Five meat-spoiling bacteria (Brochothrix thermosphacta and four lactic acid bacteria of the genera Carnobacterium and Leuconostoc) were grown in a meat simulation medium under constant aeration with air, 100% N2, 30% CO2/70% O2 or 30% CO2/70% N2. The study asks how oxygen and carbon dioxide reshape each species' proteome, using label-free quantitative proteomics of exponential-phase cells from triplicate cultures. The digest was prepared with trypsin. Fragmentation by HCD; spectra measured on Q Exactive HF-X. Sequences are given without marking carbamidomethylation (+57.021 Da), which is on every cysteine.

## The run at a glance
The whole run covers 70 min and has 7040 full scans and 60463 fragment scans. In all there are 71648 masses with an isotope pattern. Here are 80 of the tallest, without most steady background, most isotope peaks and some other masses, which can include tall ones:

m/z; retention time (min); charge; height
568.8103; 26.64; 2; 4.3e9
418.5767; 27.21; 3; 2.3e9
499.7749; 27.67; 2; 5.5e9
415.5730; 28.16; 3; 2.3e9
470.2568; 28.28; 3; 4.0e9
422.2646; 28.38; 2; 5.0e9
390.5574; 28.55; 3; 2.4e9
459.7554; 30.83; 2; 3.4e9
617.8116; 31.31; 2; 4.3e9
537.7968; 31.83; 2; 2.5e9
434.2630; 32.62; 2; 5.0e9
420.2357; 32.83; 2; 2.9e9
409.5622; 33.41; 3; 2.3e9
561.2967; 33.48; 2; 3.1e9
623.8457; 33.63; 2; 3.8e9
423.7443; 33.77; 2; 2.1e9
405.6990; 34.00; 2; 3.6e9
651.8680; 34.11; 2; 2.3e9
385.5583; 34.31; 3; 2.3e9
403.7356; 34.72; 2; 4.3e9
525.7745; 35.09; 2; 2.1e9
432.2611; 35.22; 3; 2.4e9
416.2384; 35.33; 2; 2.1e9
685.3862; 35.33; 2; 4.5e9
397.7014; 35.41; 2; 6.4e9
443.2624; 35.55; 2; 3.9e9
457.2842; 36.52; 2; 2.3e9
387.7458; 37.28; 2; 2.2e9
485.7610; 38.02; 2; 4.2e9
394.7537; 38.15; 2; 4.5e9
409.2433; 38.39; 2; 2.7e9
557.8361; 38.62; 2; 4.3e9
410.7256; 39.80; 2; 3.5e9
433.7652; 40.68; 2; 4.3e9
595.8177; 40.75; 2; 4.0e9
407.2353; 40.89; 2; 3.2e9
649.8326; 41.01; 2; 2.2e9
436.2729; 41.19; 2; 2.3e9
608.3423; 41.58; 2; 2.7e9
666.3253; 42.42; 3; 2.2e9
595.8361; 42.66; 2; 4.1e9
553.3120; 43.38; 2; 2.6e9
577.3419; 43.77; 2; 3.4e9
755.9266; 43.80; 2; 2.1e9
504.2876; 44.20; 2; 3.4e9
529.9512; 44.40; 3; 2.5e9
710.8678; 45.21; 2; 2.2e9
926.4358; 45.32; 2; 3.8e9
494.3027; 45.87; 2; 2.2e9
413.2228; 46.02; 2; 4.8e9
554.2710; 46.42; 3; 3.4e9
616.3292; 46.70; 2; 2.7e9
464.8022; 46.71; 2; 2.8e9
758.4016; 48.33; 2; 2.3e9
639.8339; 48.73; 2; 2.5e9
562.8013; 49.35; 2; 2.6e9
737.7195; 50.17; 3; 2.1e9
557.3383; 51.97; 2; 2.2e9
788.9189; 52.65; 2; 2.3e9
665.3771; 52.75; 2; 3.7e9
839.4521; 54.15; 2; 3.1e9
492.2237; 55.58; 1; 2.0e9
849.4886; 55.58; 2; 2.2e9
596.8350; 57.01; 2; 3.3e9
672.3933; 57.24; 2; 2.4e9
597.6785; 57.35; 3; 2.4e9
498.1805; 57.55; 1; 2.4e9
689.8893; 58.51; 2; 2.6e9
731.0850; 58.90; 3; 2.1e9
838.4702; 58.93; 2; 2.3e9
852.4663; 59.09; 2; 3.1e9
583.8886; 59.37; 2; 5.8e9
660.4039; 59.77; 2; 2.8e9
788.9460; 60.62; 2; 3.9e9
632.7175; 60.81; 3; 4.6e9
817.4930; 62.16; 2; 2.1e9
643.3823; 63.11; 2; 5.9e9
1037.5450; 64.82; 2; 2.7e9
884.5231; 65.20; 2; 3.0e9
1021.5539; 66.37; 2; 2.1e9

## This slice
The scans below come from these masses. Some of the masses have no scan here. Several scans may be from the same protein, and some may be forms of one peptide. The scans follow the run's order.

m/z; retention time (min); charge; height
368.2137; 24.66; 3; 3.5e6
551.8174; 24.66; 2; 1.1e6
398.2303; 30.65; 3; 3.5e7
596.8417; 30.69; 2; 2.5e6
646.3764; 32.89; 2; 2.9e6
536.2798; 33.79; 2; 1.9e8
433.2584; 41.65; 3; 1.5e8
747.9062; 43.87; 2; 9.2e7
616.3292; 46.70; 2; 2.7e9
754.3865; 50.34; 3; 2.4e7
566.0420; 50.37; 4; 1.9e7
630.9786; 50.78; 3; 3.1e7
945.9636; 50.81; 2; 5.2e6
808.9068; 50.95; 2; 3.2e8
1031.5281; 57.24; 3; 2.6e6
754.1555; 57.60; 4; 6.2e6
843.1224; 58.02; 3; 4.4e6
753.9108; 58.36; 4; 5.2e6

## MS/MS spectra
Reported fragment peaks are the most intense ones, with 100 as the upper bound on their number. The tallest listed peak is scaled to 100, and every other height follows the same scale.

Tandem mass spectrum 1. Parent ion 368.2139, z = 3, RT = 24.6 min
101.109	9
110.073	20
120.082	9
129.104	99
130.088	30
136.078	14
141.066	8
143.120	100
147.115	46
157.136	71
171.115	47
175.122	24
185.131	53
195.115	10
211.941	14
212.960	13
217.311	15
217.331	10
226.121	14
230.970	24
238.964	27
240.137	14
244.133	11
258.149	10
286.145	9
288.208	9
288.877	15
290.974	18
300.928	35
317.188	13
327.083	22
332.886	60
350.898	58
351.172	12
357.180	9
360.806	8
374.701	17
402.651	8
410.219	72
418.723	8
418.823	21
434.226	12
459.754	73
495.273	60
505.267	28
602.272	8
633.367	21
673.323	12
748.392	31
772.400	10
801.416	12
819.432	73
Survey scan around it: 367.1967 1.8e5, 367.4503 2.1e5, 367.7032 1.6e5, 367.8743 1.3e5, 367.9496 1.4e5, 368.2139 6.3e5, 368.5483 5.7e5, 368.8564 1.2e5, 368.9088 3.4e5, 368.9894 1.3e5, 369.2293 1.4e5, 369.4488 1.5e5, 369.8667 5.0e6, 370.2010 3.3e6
What each peak is:
147.12: y1
434.23: y4
505.27: y5
633.37: y6
317.19: y6++
748.39: y7
374.70: y7++
819.43: y8
410.22: y8++
459.75: y9++
495.27: y10++
185.13: b2
129.10: y1-H2O
130.09: y1-NH3
258.15: y2-H2O
244.13: y5-H2O++
801.42: y8-H2O
157.14: a2
143.12: int. AV-CO
171.12: int. AV
286.15: int. VAD
357.18: int. AVAD
101.11: imm. K
Proposed sequence: IAVADKASAEK
ID confidence: secure, 99%
Next best: none in contention
Protein: peptidylprolyl isomerase (BTBSAS_90081, A0A1D2KYS8)

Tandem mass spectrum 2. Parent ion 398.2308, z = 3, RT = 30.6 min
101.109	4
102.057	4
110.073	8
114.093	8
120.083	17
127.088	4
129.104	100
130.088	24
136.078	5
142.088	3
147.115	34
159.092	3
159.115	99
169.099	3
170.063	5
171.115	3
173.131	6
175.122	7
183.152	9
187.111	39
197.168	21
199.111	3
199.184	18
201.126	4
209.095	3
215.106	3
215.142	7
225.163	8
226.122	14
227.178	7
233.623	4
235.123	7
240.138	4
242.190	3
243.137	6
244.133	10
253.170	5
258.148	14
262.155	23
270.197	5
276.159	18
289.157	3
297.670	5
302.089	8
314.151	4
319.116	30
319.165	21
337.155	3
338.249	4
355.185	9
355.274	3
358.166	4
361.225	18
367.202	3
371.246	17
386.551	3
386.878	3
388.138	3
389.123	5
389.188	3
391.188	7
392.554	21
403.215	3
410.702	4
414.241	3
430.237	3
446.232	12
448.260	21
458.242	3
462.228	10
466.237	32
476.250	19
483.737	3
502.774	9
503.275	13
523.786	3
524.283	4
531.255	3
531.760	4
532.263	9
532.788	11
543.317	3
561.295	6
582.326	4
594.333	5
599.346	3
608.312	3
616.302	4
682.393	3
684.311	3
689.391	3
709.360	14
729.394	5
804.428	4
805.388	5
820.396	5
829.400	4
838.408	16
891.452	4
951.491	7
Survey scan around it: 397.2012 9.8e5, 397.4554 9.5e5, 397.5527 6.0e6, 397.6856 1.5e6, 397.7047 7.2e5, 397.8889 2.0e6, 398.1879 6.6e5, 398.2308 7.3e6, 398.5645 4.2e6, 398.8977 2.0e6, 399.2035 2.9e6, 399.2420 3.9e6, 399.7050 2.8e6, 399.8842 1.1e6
What each peak is:
147.12: y1
319.17: y3
466.24: y4
233.62: y4++
594.33: y5
297.67: y5++
709.36: y6
355.19: y6++
838.41: y7
951.49: y8
476.25: y8++
532.79: y9++
242.19: b2
355.27: b3
599.35: b5
523.79: b9++
129.10: y1-H2O
130.09: y1-NH3
244.13: y2-H2O
289.16: y5-NH3++
820.40: y7-H2O
410.70: y7-H2O++
524.28: y9-NH3++
225.16: b2-NH3
338.25: b3-NH3
582.33: b5-NH3
101.11: a1
392.55: parent-NH3+++
358.17: int. LED
102.06: imm. E
120.08: imm. F
Proposed sequence: KILEDKFGDK
ID confidence: secure, 99%
Next best: none in contention
Protein: peptidylprolyl isomerase (BTBSAS_90081, A0A1D2KYS8)

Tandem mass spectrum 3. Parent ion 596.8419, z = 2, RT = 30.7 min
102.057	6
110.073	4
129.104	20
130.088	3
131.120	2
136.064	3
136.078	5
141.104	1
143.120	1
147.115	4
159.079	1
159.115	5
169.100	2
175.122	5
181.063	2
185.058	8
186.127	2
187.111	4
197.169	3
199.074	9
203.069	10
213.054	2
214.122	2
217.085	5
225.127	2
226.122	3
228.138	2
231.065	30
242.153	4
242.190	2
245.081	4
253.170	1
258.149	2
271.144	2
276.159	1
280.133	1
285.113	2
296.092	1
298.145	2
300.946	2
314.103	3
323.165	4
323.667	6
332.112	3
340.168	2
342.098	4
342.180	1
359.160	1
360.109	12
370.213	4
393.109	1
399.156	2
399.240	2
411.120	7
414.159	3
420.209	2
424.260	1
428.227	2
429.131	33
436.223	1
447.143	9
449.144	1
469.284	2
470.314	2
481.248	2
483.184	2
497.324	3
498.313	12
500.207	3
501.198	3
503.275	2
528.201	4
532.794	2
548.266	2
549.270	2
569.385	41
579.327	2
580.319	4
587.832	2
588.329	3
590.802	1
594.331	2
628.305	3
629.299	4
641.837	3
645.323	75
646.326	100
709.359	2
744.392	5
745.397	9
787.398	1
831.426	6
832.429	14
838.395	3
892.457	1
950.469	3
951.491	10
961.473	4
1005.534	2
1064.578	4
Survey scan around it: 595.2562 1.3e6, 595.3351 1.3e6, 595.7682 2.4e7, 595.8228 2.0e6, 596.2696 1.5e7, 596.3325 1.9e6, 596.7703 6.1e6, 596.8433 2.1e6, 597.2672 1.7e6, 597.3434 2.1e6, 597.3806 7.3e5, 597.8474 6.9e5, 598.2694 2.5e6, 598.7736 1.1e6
The same neutral mass as scan 2, at another charge and at about the same time. The peaks in common include that scan's b2, y1, y5, y6, y7, y8 and y9++.
What each peak is:
147.12: y1
594.33: y5
709.36: y6
838.40: y7
951.49: y8
1064.58: y9
532.79: y9++
242.19: b2
129.10: y1-H2O
130.09: y1-NH3
587.83: parent-H2O++
588.33: parent-NH3++
102.06: imm. E
Proposed sequence: KILEDKFGDK
ID confidence: probable, 90%
Next best: none in contention
Protein: peptidylprolyl isomerase (BTBSAS_90081, A0A1D2KYS8)
Probable co-eluting peptide: DDESVPQNMR, 2+, precursor 595.77. Ions: y1 175.12, b2 231.07, b3 360.11, y3 420.21, b4 447.14, y4 548.27, y5 645.32, y6 744.39, y7 831.43

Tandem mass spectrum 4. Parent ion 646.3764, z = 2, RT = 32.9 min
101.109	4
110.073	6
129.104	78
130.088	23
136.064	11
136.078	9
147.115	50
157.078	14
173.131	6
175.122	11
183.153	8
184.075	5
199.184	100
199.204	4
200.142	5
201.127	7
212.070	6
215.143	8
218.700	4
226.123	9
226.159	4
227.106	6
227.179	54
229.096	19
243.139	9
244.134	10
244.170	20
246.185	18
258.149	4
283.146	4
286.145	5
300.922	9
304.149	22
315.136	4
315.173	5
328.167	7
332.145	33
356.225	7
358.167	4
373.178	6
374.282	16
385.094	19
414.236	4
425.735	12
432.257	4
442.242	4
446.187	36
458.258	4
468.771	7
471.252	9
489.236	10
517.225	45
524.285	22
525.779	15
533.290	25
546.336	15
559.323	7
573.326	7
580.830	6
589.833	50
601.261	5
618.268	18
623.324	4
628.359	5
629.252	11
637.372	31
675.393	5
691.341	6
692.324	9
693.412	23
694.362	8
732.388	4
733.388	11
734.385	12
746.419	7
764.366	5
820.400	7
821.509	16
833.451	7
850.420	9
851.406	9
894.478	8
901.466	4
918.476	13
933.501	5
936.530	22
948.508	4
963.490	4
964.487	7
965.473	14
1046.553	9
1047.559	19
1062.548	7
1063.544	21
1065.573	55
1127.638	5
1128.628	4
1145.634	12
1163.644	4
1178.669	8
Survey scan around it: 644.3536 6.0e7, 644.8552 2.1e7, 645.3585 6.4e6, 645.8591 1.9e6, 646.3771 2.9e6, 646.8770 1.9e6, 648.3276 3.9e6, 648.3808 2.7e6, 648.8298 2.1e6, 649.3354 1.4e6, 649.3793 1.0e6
What each peak is:
147.12: y1
246.19: y2
374.28: y3
546.34: y5
936.53: y8
468.77: y8++
1065.57: y9
533.29: y9++
1178.67: y10
589.83: y10++
227.18: b2
356.23: b3
471.25: b4
746.42: b6
918.48: b8
1145.63: b10
573.33: b10++
129.10: y1-H2O
130.09: y1-NH3
675.39: y6-H2O
1047.56: y9-H2O
524.29: y9-H2O++
580.83: y10-H2O++
199.18: a2
637.37: parent-H2O++
358.17: int. LED
373.18: int. EDK
101.11: imm. K
Proposed sequence: ILEDKFGDKVK
ID confidence: secure, 99%
Next best: none in contention
Protein: peptidylprolyl isomerase (BTBSAS_90081, A0A1D2KYS8)

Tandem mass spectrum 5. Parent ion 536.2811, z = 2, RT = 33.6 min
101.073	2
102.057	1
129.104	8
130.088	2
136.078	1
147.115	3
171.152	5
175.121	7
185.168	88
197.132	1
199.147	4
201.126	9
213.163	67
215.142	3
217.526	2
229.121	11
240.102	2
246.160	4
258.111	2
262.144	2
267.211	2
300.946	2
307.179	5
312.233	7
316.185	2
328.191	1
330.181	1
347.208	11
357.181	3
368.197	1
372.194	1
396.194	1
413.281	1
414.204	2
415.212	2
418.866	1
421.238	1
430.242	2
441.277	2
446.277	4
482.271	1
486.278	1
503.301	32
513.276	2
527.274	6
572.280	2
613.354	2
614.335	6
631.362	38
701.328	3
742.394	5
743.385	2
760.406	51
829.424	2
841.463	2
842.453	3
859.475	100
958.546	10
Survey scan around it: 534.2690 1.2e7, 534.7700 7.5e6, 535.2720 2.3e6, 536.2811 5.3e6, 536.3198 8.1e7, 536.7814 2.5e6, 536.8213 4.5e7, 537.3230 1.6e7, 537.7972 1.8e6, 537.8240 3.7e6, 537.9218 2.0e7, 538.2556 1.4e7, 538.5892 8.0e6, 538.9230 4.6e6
What each peak is:
147.12: y1
262.14: y2
572.28: y4
701.33: y5
829.42: y6
415.21: y6++
129.10: y1-H2O
130.09: y1-NH3
482.27: b4-H2O
102.06: a1
215.14: a2
527.27: parent-H2O++
136.08: imm. Y
Proposed sequence: ELKEFYDK
ID confidence: probable, 90%
Next best: none in contention
Protein: peptidylprolyl isomerase (BTBSAS_90081, A0A1D2KYS8)
Probable co-eluting peptide: IVVEQGVTAR, 2+, precursor 536.32. Ions: y1 175.12, b2 213.16, y2 246.16, b3 312.23, y3 347.21, b4 441.28, y4 446.28, y5 503.30, y6 631.36, y7 760.41, y8 859.48, y9 958.55

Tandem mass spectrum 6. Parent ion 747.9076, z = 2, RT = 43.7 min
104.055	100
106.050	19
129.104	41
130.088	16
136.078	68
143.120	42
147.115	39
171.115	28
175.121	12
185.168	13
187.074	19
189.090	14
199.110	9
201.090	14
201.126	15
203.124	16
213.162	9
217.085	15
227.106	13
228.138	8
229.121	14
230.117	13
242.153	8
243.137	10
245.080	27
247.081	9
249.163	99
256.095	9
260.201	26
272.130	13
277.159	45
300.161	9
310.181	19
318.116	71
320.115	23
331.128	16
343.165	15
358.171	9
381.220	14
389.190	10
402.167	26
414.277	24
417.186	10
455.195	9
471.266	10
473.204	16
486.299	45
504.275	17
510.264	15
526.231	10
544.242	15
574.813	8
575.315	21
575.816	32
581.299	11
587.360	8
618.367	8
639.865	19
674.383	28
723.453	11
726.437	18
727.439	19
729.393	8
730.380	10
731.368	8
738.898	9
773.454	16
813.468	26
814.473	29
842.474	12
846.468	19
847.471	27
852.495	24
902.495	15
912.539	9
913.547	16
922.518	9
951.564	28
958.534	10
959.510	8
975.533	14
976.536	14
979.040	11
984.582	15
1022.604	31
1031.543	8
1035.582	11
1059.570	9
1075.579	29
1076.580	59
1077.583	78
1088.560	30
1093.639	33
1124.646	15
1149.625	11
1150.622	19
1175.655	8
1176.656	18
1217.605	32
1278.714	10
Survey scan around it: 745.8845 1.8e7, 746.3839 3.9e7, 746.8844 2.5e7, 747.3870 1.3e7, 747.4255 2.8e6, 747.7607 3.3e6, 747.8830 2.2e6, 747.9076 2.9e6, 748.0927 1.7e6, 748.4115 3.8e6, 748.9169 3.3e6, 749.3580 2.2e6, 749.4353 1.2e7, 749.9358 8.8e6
What each peak is:
147.12: y1
723.45: y6
852.50: y7
951.56: y8
1022.60: y9
1093.64: y10
1278.71: y13
639.87: y13++
217.09: b2
331.13: b4
402.17: b5
473.20: b6
544.24: b7
129.10: y1-H2O
130.09: y1-NH3
256.10: b3-H2O
455.20: b6-H2O
526.23: b7-H2O
189.09: a2
738.90: parent-H2O++
Proposed sequence: DTGGAAAVESLTFKK
ID confidence: secure, 99%
Next best: none in contention
Protein: peptidylprolyl isomerase (BTBSAS_90081, A0A1D2KYS8)
Probable co-eluting peptide: YLEGEEVSTPELK, 2+, precursor 747.38. Ions: y2 260.20, b2 277.16, y4 486.30, y6 674.38, y7 773.45, y8 902.50, y9 1031.54, y10 1088.56, y11 1217.61

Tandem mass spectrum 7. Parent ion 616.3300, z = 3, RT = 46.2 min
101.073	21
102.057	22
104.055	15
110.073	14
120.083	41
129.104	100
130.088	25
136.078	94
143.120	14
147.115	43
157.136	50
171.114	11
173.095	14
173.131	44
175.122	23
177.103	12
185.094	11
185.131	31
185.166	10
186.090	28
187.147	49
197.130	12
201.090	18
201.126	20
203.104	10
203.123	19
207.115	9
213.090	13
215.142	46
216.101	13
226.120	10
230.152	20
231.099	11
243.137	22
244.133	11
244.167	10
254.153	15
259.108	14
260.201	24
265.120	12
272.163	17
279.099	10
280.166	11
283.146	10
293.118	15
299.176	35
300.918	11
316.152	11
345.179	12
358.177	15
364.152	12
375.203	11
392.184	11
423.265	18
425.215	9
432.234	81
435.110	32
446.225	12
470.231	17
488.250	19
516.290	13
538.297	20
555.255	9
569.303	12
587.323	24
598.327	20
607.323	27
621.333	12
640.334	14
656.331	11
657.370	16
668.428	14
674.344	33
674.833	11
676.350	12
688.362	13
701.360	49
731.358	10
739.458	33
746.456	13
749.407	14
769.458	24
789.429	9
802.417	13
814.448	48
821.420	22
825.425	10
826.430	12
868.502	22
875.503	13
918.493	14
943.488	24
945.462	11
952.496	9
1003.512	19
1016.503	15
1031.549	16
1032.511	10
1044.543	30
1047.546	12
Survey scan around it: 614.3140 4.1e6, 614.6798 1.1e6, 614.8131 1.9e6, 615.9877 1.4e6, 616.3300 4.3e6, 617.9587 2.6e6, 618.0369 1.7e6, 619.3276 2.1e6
What each peak is:
147.12: y1
260.20: y2
423.27: y3
538.30: y4
701.36: y5
814.45: y6
943.49: y7
1044.54: y8
230.15: b2
488.25: b5
587.32: b6
802.42: b8
1032.51: b10
129.10: y1-H2O
130.09: y1-NH3
299.18: b3-H2O
259.11: int. SGN
358.18: int. SGNV
555.26: int. LYDY
101.07: imm. Q
102.06: imm. E
136.08: imm. Y
Proposed sequence: TKSGNVSQTELYDYLK selected as M+1
ID confidence: probable, 90%
Next best: none in contention
Protein: peptidylprolyl isomerase (BTBSAS_90081, A0A1D2KYS8)

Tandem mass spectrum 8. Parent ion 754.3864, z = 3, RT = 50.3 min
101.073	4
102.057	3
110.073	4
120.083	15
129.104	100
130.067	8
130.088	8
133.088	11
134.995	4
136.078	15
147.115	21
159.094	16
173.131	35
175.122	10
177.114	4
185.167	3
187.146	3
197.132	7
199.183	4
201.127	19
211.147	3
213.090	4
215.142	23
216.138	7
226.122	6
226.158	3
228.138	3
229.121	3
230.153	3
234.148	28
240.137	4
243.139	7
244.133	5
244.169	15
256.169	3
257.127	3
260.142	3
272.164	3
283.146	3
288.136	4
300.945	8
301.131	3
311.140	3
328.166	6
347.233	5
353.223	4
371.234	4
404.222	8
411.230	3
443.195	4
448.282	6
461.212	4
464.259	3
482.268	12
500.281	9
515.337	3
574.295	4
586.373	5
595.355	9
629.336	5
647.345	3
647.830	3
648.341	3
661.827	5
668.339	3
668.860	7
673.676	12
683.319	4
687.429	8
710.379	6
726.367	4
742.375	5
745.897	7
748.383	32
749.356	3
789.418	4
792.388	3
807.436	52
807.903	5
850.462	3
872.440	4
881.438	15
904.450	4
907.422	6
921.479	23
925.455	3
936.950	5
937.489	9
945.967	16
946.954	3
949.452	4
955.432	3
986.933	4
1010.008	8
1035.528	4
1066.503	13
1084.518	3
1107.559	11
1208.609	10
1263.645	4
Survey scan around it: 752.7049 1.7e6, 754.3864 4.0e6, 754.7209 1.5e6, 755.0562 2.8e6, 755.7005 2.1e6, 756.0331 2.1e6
What each peak is:
147.12: y1
234.15: y2
347.23: y3
448.28: y4
595.36: y5
710.38: y6
807.44: y7
404.22: y7++
921.48: y8
1107.56: y9
1208.61: y10
668.86: y11++
726.37: y12++
807.90: y13++
881.44: y14++
945.97: y15++
1010.01: y16++
673.68: y16+++
243.14: b2
371.23: b3
500.28: b4
647.35: b5
129.10: y1-H2O
130.09: y1-NH3
216.14: y2-H2O
789.42: y7-H2O
904.45: y8-NH3
872.44: y14-H2O++
936.95: y15-H2O++
353.22: b3-H2O
177.11: b3-H2O++
482.27: b4-H2O
629.34: b5-H2O
1035.53: b8-H2O
661.83: b10-H2O++
949.45: b15-NH3++
102.06: a1
215.14: a2
748.38: parent-H2O+++
173.13: int. IS-CO
201.13: int. IS
213.09: int. PD
230.15: int. KT
244.13: int. DK
260.14: int. TW-CO
288.14: int. TW
301.13: int. WN
461.21: int. PDFT
574.30: int. PDFTI
120.08: imm. F
136.08: imm. Y
159.09: imm. W
Proposed sequence: ELKEFYDKTWNPDFTISK
ID confidence: secure, 99%
Next best: none in contention
Protein: peptidylprolyl isomerase (BTBSAS_90081, A0A1D2KYS8)

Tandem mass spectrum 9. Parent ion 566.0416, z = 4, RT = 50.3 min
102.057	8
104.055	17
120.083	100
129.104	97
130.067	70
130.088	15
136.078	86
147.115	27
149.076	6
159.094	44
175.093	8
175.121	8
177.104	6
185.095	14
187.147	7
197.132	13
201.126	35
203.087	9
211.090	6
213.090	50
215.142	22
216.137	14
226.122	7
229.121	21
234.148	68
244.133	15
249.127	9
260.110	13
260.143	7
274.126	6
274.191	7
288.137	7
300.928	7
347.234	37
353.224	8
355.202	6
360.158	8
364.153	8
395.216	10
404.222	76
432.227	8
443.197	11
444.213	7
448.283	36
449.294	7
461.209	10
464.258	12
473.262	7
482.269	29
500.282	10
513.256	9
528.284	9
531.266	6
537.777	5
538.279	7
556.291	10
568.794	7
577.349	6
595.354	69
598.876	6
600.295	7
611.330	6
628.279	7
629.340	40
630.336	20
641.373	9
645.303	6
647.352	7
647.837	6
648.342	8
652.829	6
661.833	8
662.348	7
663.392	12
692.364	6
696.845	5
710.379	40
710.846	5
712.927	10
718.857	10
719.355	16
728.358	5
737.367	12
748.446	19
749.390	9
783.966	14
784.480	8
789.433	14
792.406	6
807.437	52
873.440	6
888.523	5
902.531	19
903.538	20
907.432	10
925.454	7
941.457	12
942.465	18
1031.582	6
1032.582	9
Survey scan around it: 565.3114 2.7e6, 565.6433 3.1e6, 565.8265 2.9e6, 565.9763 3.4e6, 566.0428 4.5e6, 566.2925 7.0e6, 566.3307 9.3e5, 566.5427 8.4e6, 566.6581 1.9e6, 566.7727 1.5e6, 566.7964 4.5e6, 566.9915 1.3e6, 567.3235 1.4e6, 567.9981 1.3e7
The same neutral mass as scan 8, in a different charge state and at about the same time. Shared peaks include that scan's y1, y2, y3, y4, y5, y6, y7 and y7++.
What each peak is:
147.12: y1
234.15: y2
347.23: y3
448.28: y4
595.35: y5
710.38: y6
807.44: y7
404.22: y7++
500.28: b4
647.35: b5
907.43: b14++
129.10: y1-H2O
130.09: y1-NH3
216.14: y2-H2O
395.22: y7-H2O++
353.22: b3-H2O
482.27: b4-H2O
629.34: b5-H2O
792.41: b6-H2O
568.79: b9-H2O++
661.83: b10-H2O++
718.86: b11-H2O++
719.36: b11-NH3++
102.06: a1
215.14: a2
185.10: int. PD-CO
201.13: int. IS
213.09: int. PD
244.13: int. DK
249.13: int. FT
260.14: int. TW-CO
288.14: int. TW
360.16: int. PDF
364.15: int. DFT
461.21: int. PDFT
531.27: int. DKTW
120.08: imm. F
136.08: imm. Y
159.09: imm. W
Proposed sequence: ELKEFYDKTWNPDFTISK
ID confidence: probable, 90%
Next best: none in contention
Protein: peptidylprolyl isomerase (BTBSAS_90081, A0A1D2KYS8)

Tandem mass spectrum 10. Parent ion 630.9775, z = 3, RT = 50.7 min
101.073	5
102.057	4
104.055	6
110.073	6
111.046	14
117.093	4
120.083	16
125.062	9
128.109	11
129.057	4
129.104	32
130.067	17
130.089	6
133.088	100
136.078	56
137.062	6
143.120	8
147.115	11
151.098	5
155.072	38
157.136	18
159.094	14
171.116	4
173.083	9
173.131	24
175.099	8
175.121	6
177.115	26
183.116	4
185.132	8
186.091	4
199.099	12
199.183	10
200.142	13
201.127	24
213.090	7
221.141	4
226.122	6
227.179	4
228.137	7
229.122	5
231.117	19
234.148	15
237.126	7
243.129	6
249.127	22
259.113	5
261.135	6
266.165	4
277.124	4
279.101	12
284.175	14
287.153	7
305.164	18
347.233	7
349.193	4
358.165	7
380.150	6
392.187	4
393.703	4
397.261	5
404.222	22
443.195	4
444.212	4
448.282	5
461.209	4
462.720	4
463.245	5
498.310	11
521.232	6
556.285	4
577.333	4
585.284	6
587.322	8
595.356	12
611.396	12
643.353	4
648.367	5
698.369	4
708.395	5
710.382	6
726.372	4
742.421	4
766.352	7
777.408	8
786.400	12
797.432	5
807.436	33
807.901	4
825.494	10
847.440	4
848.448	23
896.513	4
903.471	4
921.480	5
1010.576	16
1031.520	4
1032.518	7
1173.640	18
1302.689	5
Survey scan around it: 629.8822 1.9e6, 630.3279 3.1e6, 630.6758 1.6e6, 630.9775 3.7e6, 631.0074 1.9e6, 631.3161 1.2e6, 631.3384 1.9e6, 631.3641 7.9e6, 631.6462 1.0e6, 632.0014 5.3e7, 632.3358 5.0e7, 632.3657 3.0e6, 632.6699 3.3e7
Against scan 9, this peptide measures about 370.23 Da lighter. The peaks in common include scan 9's y1, y2, y3, y4, y5, y6, y7 and y7++. Moved by the same mass: that scan's b5 to 277.12 (b2 here).
What each peak is:
147.12: y1
234.15: y2
347.23: y3
448.28: y4
595.36: y5
710.38: y6
807.44: y7
404.22: y7++
921.48: y8
726.37: y12++
807.90: y13++
277.12: b2
129.10: y1-H2O
130.09: y1-NH3
903.47: y8-H2O
259.11: b2-H2O
766.35: b6-H2O
102.06: a1
249.13: a2
461.21: int. PDFT
120.08: imm. F
136.08: imm. Y
159.09: imm. W
Proposed sequence: EFYDKTWNPDFTISK
ID confidence: secure, 99%
Next best: none in contention
Protein: peptidylprolyl isomerase (BTBSAS_90081, A0A1D2KYS8)

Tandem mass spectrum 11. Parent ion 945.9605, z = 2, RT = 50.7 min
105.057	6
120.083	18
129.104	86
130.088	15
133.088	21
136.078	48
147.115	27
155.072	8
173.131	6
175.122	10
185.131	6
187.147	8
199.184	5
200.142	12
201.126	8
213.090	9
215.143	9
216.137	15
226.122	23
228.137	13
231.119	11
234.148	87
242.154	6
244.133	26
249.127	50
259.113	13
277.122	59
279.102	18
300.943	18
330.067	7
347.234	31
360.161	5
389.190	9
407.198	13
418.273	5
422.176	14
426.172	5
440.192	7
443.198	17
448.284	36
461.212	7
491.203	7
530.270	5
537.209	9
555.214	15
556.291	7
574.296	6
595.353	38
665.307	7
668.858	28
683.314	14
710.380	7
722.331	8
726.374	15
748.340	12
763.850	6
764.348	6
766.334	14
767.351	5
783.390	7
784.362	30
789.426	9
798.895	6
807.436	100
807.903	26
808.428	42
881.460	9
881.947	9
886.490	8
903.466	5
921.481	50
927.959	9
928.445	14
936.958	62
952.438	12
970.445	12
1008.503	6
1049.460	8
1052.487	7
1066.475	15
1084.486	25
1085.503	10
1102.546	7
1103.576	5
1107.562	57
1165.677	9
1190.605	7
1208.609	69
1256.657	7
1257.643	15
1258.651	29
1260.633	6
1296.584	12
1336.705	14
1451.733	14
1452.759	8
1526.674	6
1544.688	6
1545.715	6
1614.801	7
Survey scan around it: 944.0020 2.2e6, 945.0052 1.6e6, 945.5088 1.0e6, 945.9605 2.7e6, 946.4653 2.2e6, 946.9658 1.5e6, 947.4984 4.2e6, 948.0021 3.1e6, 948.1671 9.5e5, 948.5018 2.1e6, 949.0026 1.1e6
The same neutral mass as scan 10, in a different charge state and at about the same time. Recurring here: scan 10's y3, y4, y5, y6, y7, y8, y12++ and y13++.
What each peak is:
147.12: y1
234.15: y2
347.23: y3
448.28: y4
595.35: y5
710.38: y6
807.44: y7
921.48: y8
1107.56: y9
1208.61: y10
1336.71: y11
668.86: y11++
1451.73: y12
726.37: y12++
1614.80: y13
807.90: y13++
277.12: b2
440.19: b3
555.21: b4
683.31: b5
784.36: b6
970.45: b7
1084.49: b8
722.33: b11++
1544.69: b12
129.10: y1-H2O
130.09: y1-NH3
216.14: y2-H2O
789.43: y7-H2O
903.47: y8-H2O
1190.61: y10-H2O
798.90: y13-H2O++
259.11: b2-H2O
422.18: b3-H2O
537.21: b4-H2O
665.31: b5-H2O
952.44: b7-H2O
1066.48: b8-H2O
1526.67: b12-H2O
763.85: b12-H2O++
249.13: a2
936.96: parent-H2O++
173.13: int. IS-CO
187.15: int. TI-CO
201.13: int. IS
213.09: int. PD
215.14: int. TI
244.13: int. DK
279.10: int. YD
360.16: int. PDF
407.20: int. YDK
426.17: int. FYD
461.21: int. PDFT
574.30: int. PDFTI
120.08: imm. F
136.08: imm. Y
764.35: b12-H2O++ isotope
Proposed sequence: EFYDKTWNPDFTISK
ID confidence: secure, 99%
Next best: none in contention
Protein: peptidylprolyl isomerase (BTBSAS_90081, A0A1D2KYS8)

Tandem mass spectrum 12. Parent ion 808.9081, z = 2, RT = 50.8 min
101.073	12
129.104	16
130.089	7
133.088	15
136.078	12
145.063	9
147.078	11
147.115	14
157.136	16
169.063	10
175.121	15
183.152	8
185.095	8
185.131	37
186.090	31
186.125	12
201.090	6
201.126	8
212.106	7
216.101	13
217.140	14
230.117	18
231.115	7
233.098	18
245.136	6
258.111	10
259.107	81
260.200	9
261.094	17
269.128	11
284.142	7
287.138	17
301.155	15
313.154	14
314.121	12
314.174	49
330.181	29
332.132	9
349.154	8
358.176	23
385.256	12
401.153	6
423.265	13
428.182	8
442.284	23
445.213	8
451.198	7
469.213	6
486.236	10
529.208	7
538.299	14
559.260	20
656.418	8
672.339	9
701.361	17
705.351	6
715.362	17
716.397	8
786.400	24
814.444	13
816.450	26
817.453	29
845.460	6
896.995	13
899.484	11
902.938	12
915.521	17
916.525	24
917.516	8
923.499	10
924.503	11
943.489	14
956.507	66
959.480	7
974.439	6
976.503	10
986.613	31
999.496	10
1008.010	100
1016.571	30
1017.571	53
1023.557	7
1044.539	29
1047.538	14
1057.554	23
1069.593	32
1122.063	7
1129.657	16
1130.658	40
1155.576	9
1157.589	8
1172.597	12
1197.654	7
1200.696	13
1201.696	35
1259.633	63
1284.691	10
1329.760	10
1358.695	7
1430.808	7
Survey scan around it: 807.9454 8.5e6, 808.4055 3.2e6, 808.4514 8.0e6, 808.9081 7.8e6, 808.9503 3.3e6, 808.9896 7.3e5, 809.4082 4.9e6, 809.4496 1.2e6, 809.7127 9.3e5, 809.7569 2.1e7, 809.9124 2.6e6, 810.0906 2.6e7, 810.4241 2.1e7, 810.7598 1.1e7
What each peak is:
147.12: y1
260.20: y2
423.27: y3
538.30: y4
701.36: y5
814.44: y6
943.49: y7
1044.54: y8
1172.60: y9
1259.63: y10
1358.70: y11
145.06: b2
259.11: b3
358.18: b4
445.21: b5
129.10: y1-H2O
130.09: y1-NH3
1155.58: y9-NH3
428.18: b5-NH3
231.12: a3
330.18: a4
301.16: int. NVS
101.07: imm. Q
136.08: imm. Y
Proposed sequence: SGNVSQTELYDYLK
ID confidence: secure, 99%
Next best: none in contention
Protein: peptidylprolyl isomerase (BTBSAS_90081, A0A1D2KYS8)
Probable co-eluting peptide: IAEVPLNEEEQKAMENSAGVLR, 3+, precursor 809.76. Ions: y1 175.12, b2 185.13, b3 314.17, y8 845.46, y9 976.50, y10 1047.54

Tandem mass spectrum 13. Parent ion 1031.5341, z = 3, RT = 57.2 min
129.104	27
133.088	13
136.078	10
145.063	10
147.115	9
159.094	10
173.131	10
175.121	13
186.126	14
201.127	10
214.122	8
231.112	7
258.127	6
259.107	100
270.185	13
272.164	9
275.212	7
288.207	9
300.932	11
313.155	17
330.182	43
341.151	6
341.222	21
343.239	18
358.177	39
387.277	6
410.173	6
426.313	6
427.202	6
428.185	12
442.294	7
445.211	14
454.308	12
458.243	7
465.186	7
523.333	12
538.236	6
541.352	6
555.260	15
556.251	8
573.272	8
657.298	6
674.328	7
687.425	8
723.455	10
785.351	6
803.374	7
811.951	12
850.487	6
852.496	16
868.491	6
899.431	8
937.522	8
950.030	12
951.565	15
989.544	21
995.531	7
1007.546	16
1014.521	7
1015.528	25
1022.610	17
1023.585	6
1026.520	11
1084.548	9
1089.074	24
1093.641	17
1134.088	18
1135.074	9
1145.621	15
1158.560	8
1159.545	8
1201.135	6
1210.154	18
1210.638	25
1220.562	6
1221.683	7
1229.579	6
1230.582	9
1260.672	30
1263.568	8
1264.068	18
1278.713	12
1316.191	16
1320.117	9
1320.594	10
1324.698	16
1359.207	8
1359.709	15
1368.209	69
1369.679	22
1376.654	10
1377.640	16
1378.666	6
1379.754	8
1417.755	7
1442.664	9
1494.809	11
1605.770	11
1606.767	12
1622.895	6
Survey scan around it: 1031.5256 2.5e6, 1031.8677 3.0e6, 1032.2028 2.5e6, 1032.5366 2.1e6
Against scan 12, this peptide measures about 1475.78 Da heavier. Recurring here: scan 12's b2, b3, b4, b5 and y1.
What each peak is:
147.12: y1
275.21: y2
523.33: y4
723.46: y6
852.50: y7
951.57: y8
1022.61: y9
1093.64: y10
1278.71: y13
1494.81: y15
1622.90: y16
811.95: y16++
868.49: y17++
950.03: y18++
1007.55: y19++
1089.07: y20++
1145.62: y21++
1210.15: y22++
1260.67: y23++
1324.70: y24++
1368.21: y25++
1417.76: y26++
145.06: b2
259.11: b3
358.18: b4
445.21: b5
573.27: b6
674.33: b7
803.37: b8
129.10: y1-H2O
1201.14: y22-H2O++
1316.19: y24-NH3++
1359.21: y25-H2O++
1359.71: y25-NH3++
341.15: b4-NH3
427.20: b5-H2O
428.19: b5-NH3
555.26: b6-H2O
556.25: b6-NH3
657.30: b7-NH3
785.35: b8-H2O
899.43: b9-NH3
231.11: a3
330.18: a4
173.13: int. SL-CO
186.13: int. NV-CO
201.13: int. SL
214.12: int. NV
136.08: imm. Y
Proposed sequence: SGNVSQTELYDYLKDTGGAAAVESLTFKK
ID confidence: secure, 99%
Next best: none in contention
Protein: peptidylprolyl isomerase (BTBSAS_90081, A0A1D2KYS8)

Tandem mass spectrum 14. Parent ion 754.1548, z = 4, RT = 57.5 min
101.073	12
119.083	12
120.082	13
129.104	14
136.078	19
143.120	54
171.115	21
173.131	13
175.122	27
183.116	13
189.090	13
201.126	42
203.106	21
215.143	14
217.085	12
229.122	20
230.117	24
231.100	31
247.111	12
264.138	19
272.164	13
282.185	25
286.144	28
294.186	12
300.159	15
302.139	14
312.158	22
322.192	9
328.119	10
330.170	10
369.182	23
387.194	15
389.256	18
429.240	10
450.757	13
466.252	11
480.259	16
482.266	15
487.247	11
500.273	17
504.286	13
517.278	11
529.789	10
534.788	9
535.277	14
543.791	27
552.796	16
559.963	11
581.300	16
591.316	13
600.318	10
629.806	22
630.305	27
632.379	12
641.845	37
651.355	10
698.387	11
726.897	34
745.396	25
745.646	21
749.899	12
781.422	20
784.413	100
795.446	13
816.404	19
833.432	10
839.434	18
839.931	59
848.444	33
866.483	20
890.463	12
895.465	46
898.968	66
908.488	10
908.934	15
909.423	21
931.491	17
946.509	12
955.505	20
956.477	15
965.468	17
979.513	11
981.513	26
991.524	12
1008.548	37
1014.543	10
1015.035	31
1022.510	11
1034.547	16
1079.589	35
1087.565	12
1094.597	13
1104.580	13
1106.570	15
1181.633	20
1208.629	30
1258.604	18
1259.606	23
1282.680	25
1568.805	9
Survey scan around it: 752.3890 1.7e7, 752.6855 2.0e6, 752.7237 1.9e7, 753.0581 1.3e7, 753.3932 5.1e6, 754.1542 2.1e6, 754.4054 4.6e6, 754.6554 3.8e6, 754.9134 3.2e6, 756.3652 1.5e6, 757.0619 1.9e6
What each peak is:
175.12: y1
389.26: y3
504.29: y4
632.38: y5
795.45: y6
866.48: y7
981.51: y8
1094.60: y9
1181.63: y10
591.32: y10++
1282.68: y11
641.85: y11++
698.39: y12++
726.90: y13++
784.41: y14++
848.44: y15++
898.97: y16++
955.51: y17++
1034.55: y19++
833.43: b8
946.51: b9
517.28: b10++
1104.58: b11
552.80: b11++
839.43: y15-H2O++
839.93: y15-NH3++
890.46: y16-NH3++
816.40: b8-NH3
1087.57: b11-NH3
543.79: b11-H2O++
651.36: b13-NH3++
101.07: a1
264.14: a2
749.90: parent-NH3++++
272.16: int. LSA
286.14: int. N[+0.9840]GI
300.16: int. DAL
312.16: int. DTL-H2O
330.17: int. DTL
387.19: int. N[+0.9840]GIT
136.08: imm. Y
Proposed sequence: QYGGKDALLSALTQN[+0.9840]GITSIDAYKDTLR
ID confidence: secure, 99%
Next best: none in contention
Protein: peptidylprolyl isomerase (BTBSAS_90081, A0A1D2KYS8)

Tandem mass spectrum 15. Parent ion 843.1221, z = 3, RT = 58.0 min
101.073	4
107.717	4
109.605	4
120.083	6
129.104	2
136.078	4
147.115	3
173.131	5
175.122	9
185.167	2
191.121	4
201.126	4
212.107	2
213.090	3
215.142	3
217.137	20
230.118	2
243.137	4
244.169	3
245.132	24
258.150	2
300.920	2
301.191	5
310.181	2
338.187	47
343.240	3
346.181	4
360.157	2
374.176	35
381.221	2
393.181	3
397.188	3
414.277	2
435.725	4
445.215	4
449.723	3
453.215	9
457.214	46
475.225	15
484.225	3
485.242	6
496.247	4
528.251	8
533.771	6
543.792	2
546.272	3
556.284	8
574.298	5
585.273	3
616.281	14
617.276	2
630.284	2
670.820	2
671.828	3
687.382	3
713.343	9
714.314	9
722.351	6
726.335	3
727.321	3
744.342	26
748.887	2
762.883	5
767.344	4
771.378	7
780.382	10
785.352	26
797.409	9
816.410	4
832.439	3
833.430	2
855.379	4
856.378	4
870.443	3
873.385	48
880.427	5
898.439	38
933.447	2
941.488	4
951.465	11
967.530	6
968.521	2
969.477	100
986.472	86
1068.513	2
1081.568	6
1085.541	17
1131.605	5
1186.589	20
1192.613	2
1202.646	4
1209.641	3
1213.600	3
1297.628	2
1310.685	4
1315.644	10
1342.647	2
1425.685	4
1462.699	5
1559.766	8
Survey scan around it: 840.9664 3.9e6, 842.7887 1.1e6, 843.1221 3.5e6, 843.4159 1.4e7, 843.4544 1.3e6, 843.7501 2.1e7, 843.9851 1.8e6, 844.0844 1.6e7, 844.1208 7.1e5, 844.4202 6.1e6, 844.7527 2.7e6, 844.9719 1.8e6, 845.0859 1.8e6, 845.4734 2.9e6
What each peak is:
147.12: y1
310.18: y2
381.22: y3
496.25: y4
797.41: y7
967.53: y9
1081.57: y10
1310.69: y12
833.43: b8
129.10: y1-H2O
780.38: y7-NH3
1192.61: y11-NH3
543.79: b11-H2O++
101.07: a1
136.08: imm. Y
Proposed sequence: QYGGKDALLSALTQNGITSIDAYK
ID confidence: probable, 90%
Next best: none in contention
Protein: peptidylprolyl isomerase (BTBSAS_90081, A0A1D2KYS8)

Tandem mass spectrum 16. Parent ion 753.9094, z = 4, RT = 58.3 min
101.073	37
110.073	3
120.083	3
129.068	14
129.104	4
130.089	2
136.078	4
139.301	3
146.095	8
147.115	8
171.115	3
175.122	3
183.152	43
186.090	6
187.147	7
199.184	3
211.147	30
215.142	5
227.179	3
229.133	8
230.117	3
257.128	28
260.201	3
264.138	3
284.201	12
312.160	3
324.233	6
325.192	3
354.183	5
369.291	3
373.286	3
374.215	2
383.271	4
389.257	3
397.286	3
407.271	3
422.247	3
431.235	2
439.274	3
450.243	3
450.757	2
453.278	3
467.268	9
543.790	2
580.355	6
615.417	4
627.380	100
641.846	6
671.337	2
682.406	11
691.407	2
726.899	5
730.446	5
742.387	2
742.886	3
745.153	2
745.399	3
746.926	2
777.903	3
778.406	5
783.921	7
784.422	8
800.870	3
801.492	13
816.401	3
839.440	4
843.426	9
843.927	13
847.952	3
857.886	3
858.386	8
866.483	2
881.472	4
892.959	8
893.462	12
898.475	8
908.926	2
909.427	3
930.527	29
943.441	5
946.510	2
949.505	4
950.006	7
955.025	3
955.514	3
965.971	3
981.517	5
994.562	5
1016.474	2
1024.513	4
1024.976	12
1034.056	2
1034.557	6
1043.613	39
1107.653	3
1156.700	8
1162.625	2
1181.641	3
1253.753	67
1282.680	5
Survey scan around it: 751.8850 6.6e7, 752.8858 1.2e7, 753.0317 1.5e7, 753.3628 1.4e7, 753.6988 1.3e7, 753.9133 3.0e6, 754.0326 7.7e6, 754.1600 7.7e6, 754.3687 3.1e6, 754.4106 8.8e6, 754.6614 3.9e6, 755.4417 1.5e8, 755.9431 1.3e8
Against scan 14, this peptide measures about 0.98 Da lighter. The peaks in common include scan 14's y1, y3, y7, y8, y10, y11, y11++ and y13++. Shifted by that mass, divided by the ion's charge: that scan's y14++ to 783.92, y15++ to 847.95, y16++ to 898.48, y17++ to 955.03, y19++ to 1034.06.
What each peak is:
175.12: y1
389.26: y3
866.48: y7
981.52: y8
1181.64: y10
1282.68: y11
641.85: y11++
726.90: y13++
783.92: y14++
847.95: y15++
898.48: y16++
955.03: y17++
1034.06: y19++
946.51: b9
839.44: y15-NH3++
816.40: b8-NH3
543.79: b11-H2O++
101.07: a1
264.14: a2
136.08: imm. Y
784.42: y14++ isotope
Proposed sequence: QYGGKDALLSALTQNGITSIDAYKDTLR
ID confidence: probable, 90%
Next best: none in contention
Protein: peptidylprolyl isomerase (BTBSAS_90081, A0A1D2KYS8)

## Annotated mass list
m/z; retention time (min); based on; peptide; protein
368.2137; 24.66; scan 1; IAVADKASAEK; peptidylprolyl isomerase (A0A1D2KYS8)
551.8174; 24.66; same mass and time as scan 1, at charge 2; IAVADKASAEK; peptidylprolyl isomerase (A0A1D2KYS8)
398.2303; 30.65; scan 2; KILEDKFGDK; peptidylprolyl isomerase (A0A1D2KYS8)
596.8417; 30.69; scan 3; KILEDKFGDK; peptidylprolyl isomerase (A0A1D2KYS8)
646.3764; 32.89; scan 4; ILEDKFGDKVK; peptidylprolyl isomerase (A0A1D2KYS8)
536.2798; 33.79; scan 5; ELKEFYDK; peptidylprolyl isomerase (A0A1D2KYS8)
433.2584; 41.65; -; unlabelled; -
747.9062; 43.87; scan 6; DTGGAAAVESLTFKK; peptidylprolyl isomerase (A0A1D2KYS8)
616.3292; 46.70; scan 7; TKSGNVSQTELYDYLK selected as M+1; peptidylprolyl isomerase (A0A1D2KYS8)
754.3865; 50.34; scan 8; ELKEFYDKTWNPDFTISK; peptidylprolyl isomerase (A0A1D2KYS8)
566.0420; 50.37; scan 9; ELKEFYDKTWNPDFTISK; peptidylprolyl isomerase (A0A1D2KYS8)
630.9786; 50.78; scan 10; EFYDKTWNPDFTISK; peptidylprolyl isomerase (A0A1D2KYS8)
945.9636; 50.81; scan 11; EFYDKTWNPDFTISK; peptidylprolyl isomerase (A0A1D2KYS8)
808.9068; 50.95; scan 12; SGNVSQTELYDYLK; peptidylprolyl isomerase (A0A1D2KYS8)
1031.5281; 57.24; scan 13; SGNVSQTELYDYLKDTGGAAAVESLTFKK; peptidylprolyl isomerase (A0A1D2KYS8)
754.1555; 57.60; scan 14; QYGGKDALLSALTQN[+0.9840]GITSIDAYKDTLR; peptidylprolyl isomerase (A0A1D2KYS8)
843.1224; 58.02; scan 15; QYGGKDALLSALTQNGITSIDAYK; peptidylprolyl isomerase (A0A1D2KYS8)
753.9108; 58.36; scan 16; QYGGKDALLSALTQNGITSIDAYKDTLR; peptidylprolyl isomerase (A0A1D2KYS8)

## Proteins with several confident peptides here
- Scans 1, 2, 3, 4, 5, 6, 7, 8, 9, 10, 11, 12, 13, 14, 15 and 16: 12 peptides of peptidylprolyl isomerase (BTBSAS_90081, A0A1D2KYS8). These scans cover residues 37-78, 92-119 and 138-166 of its 305 residues.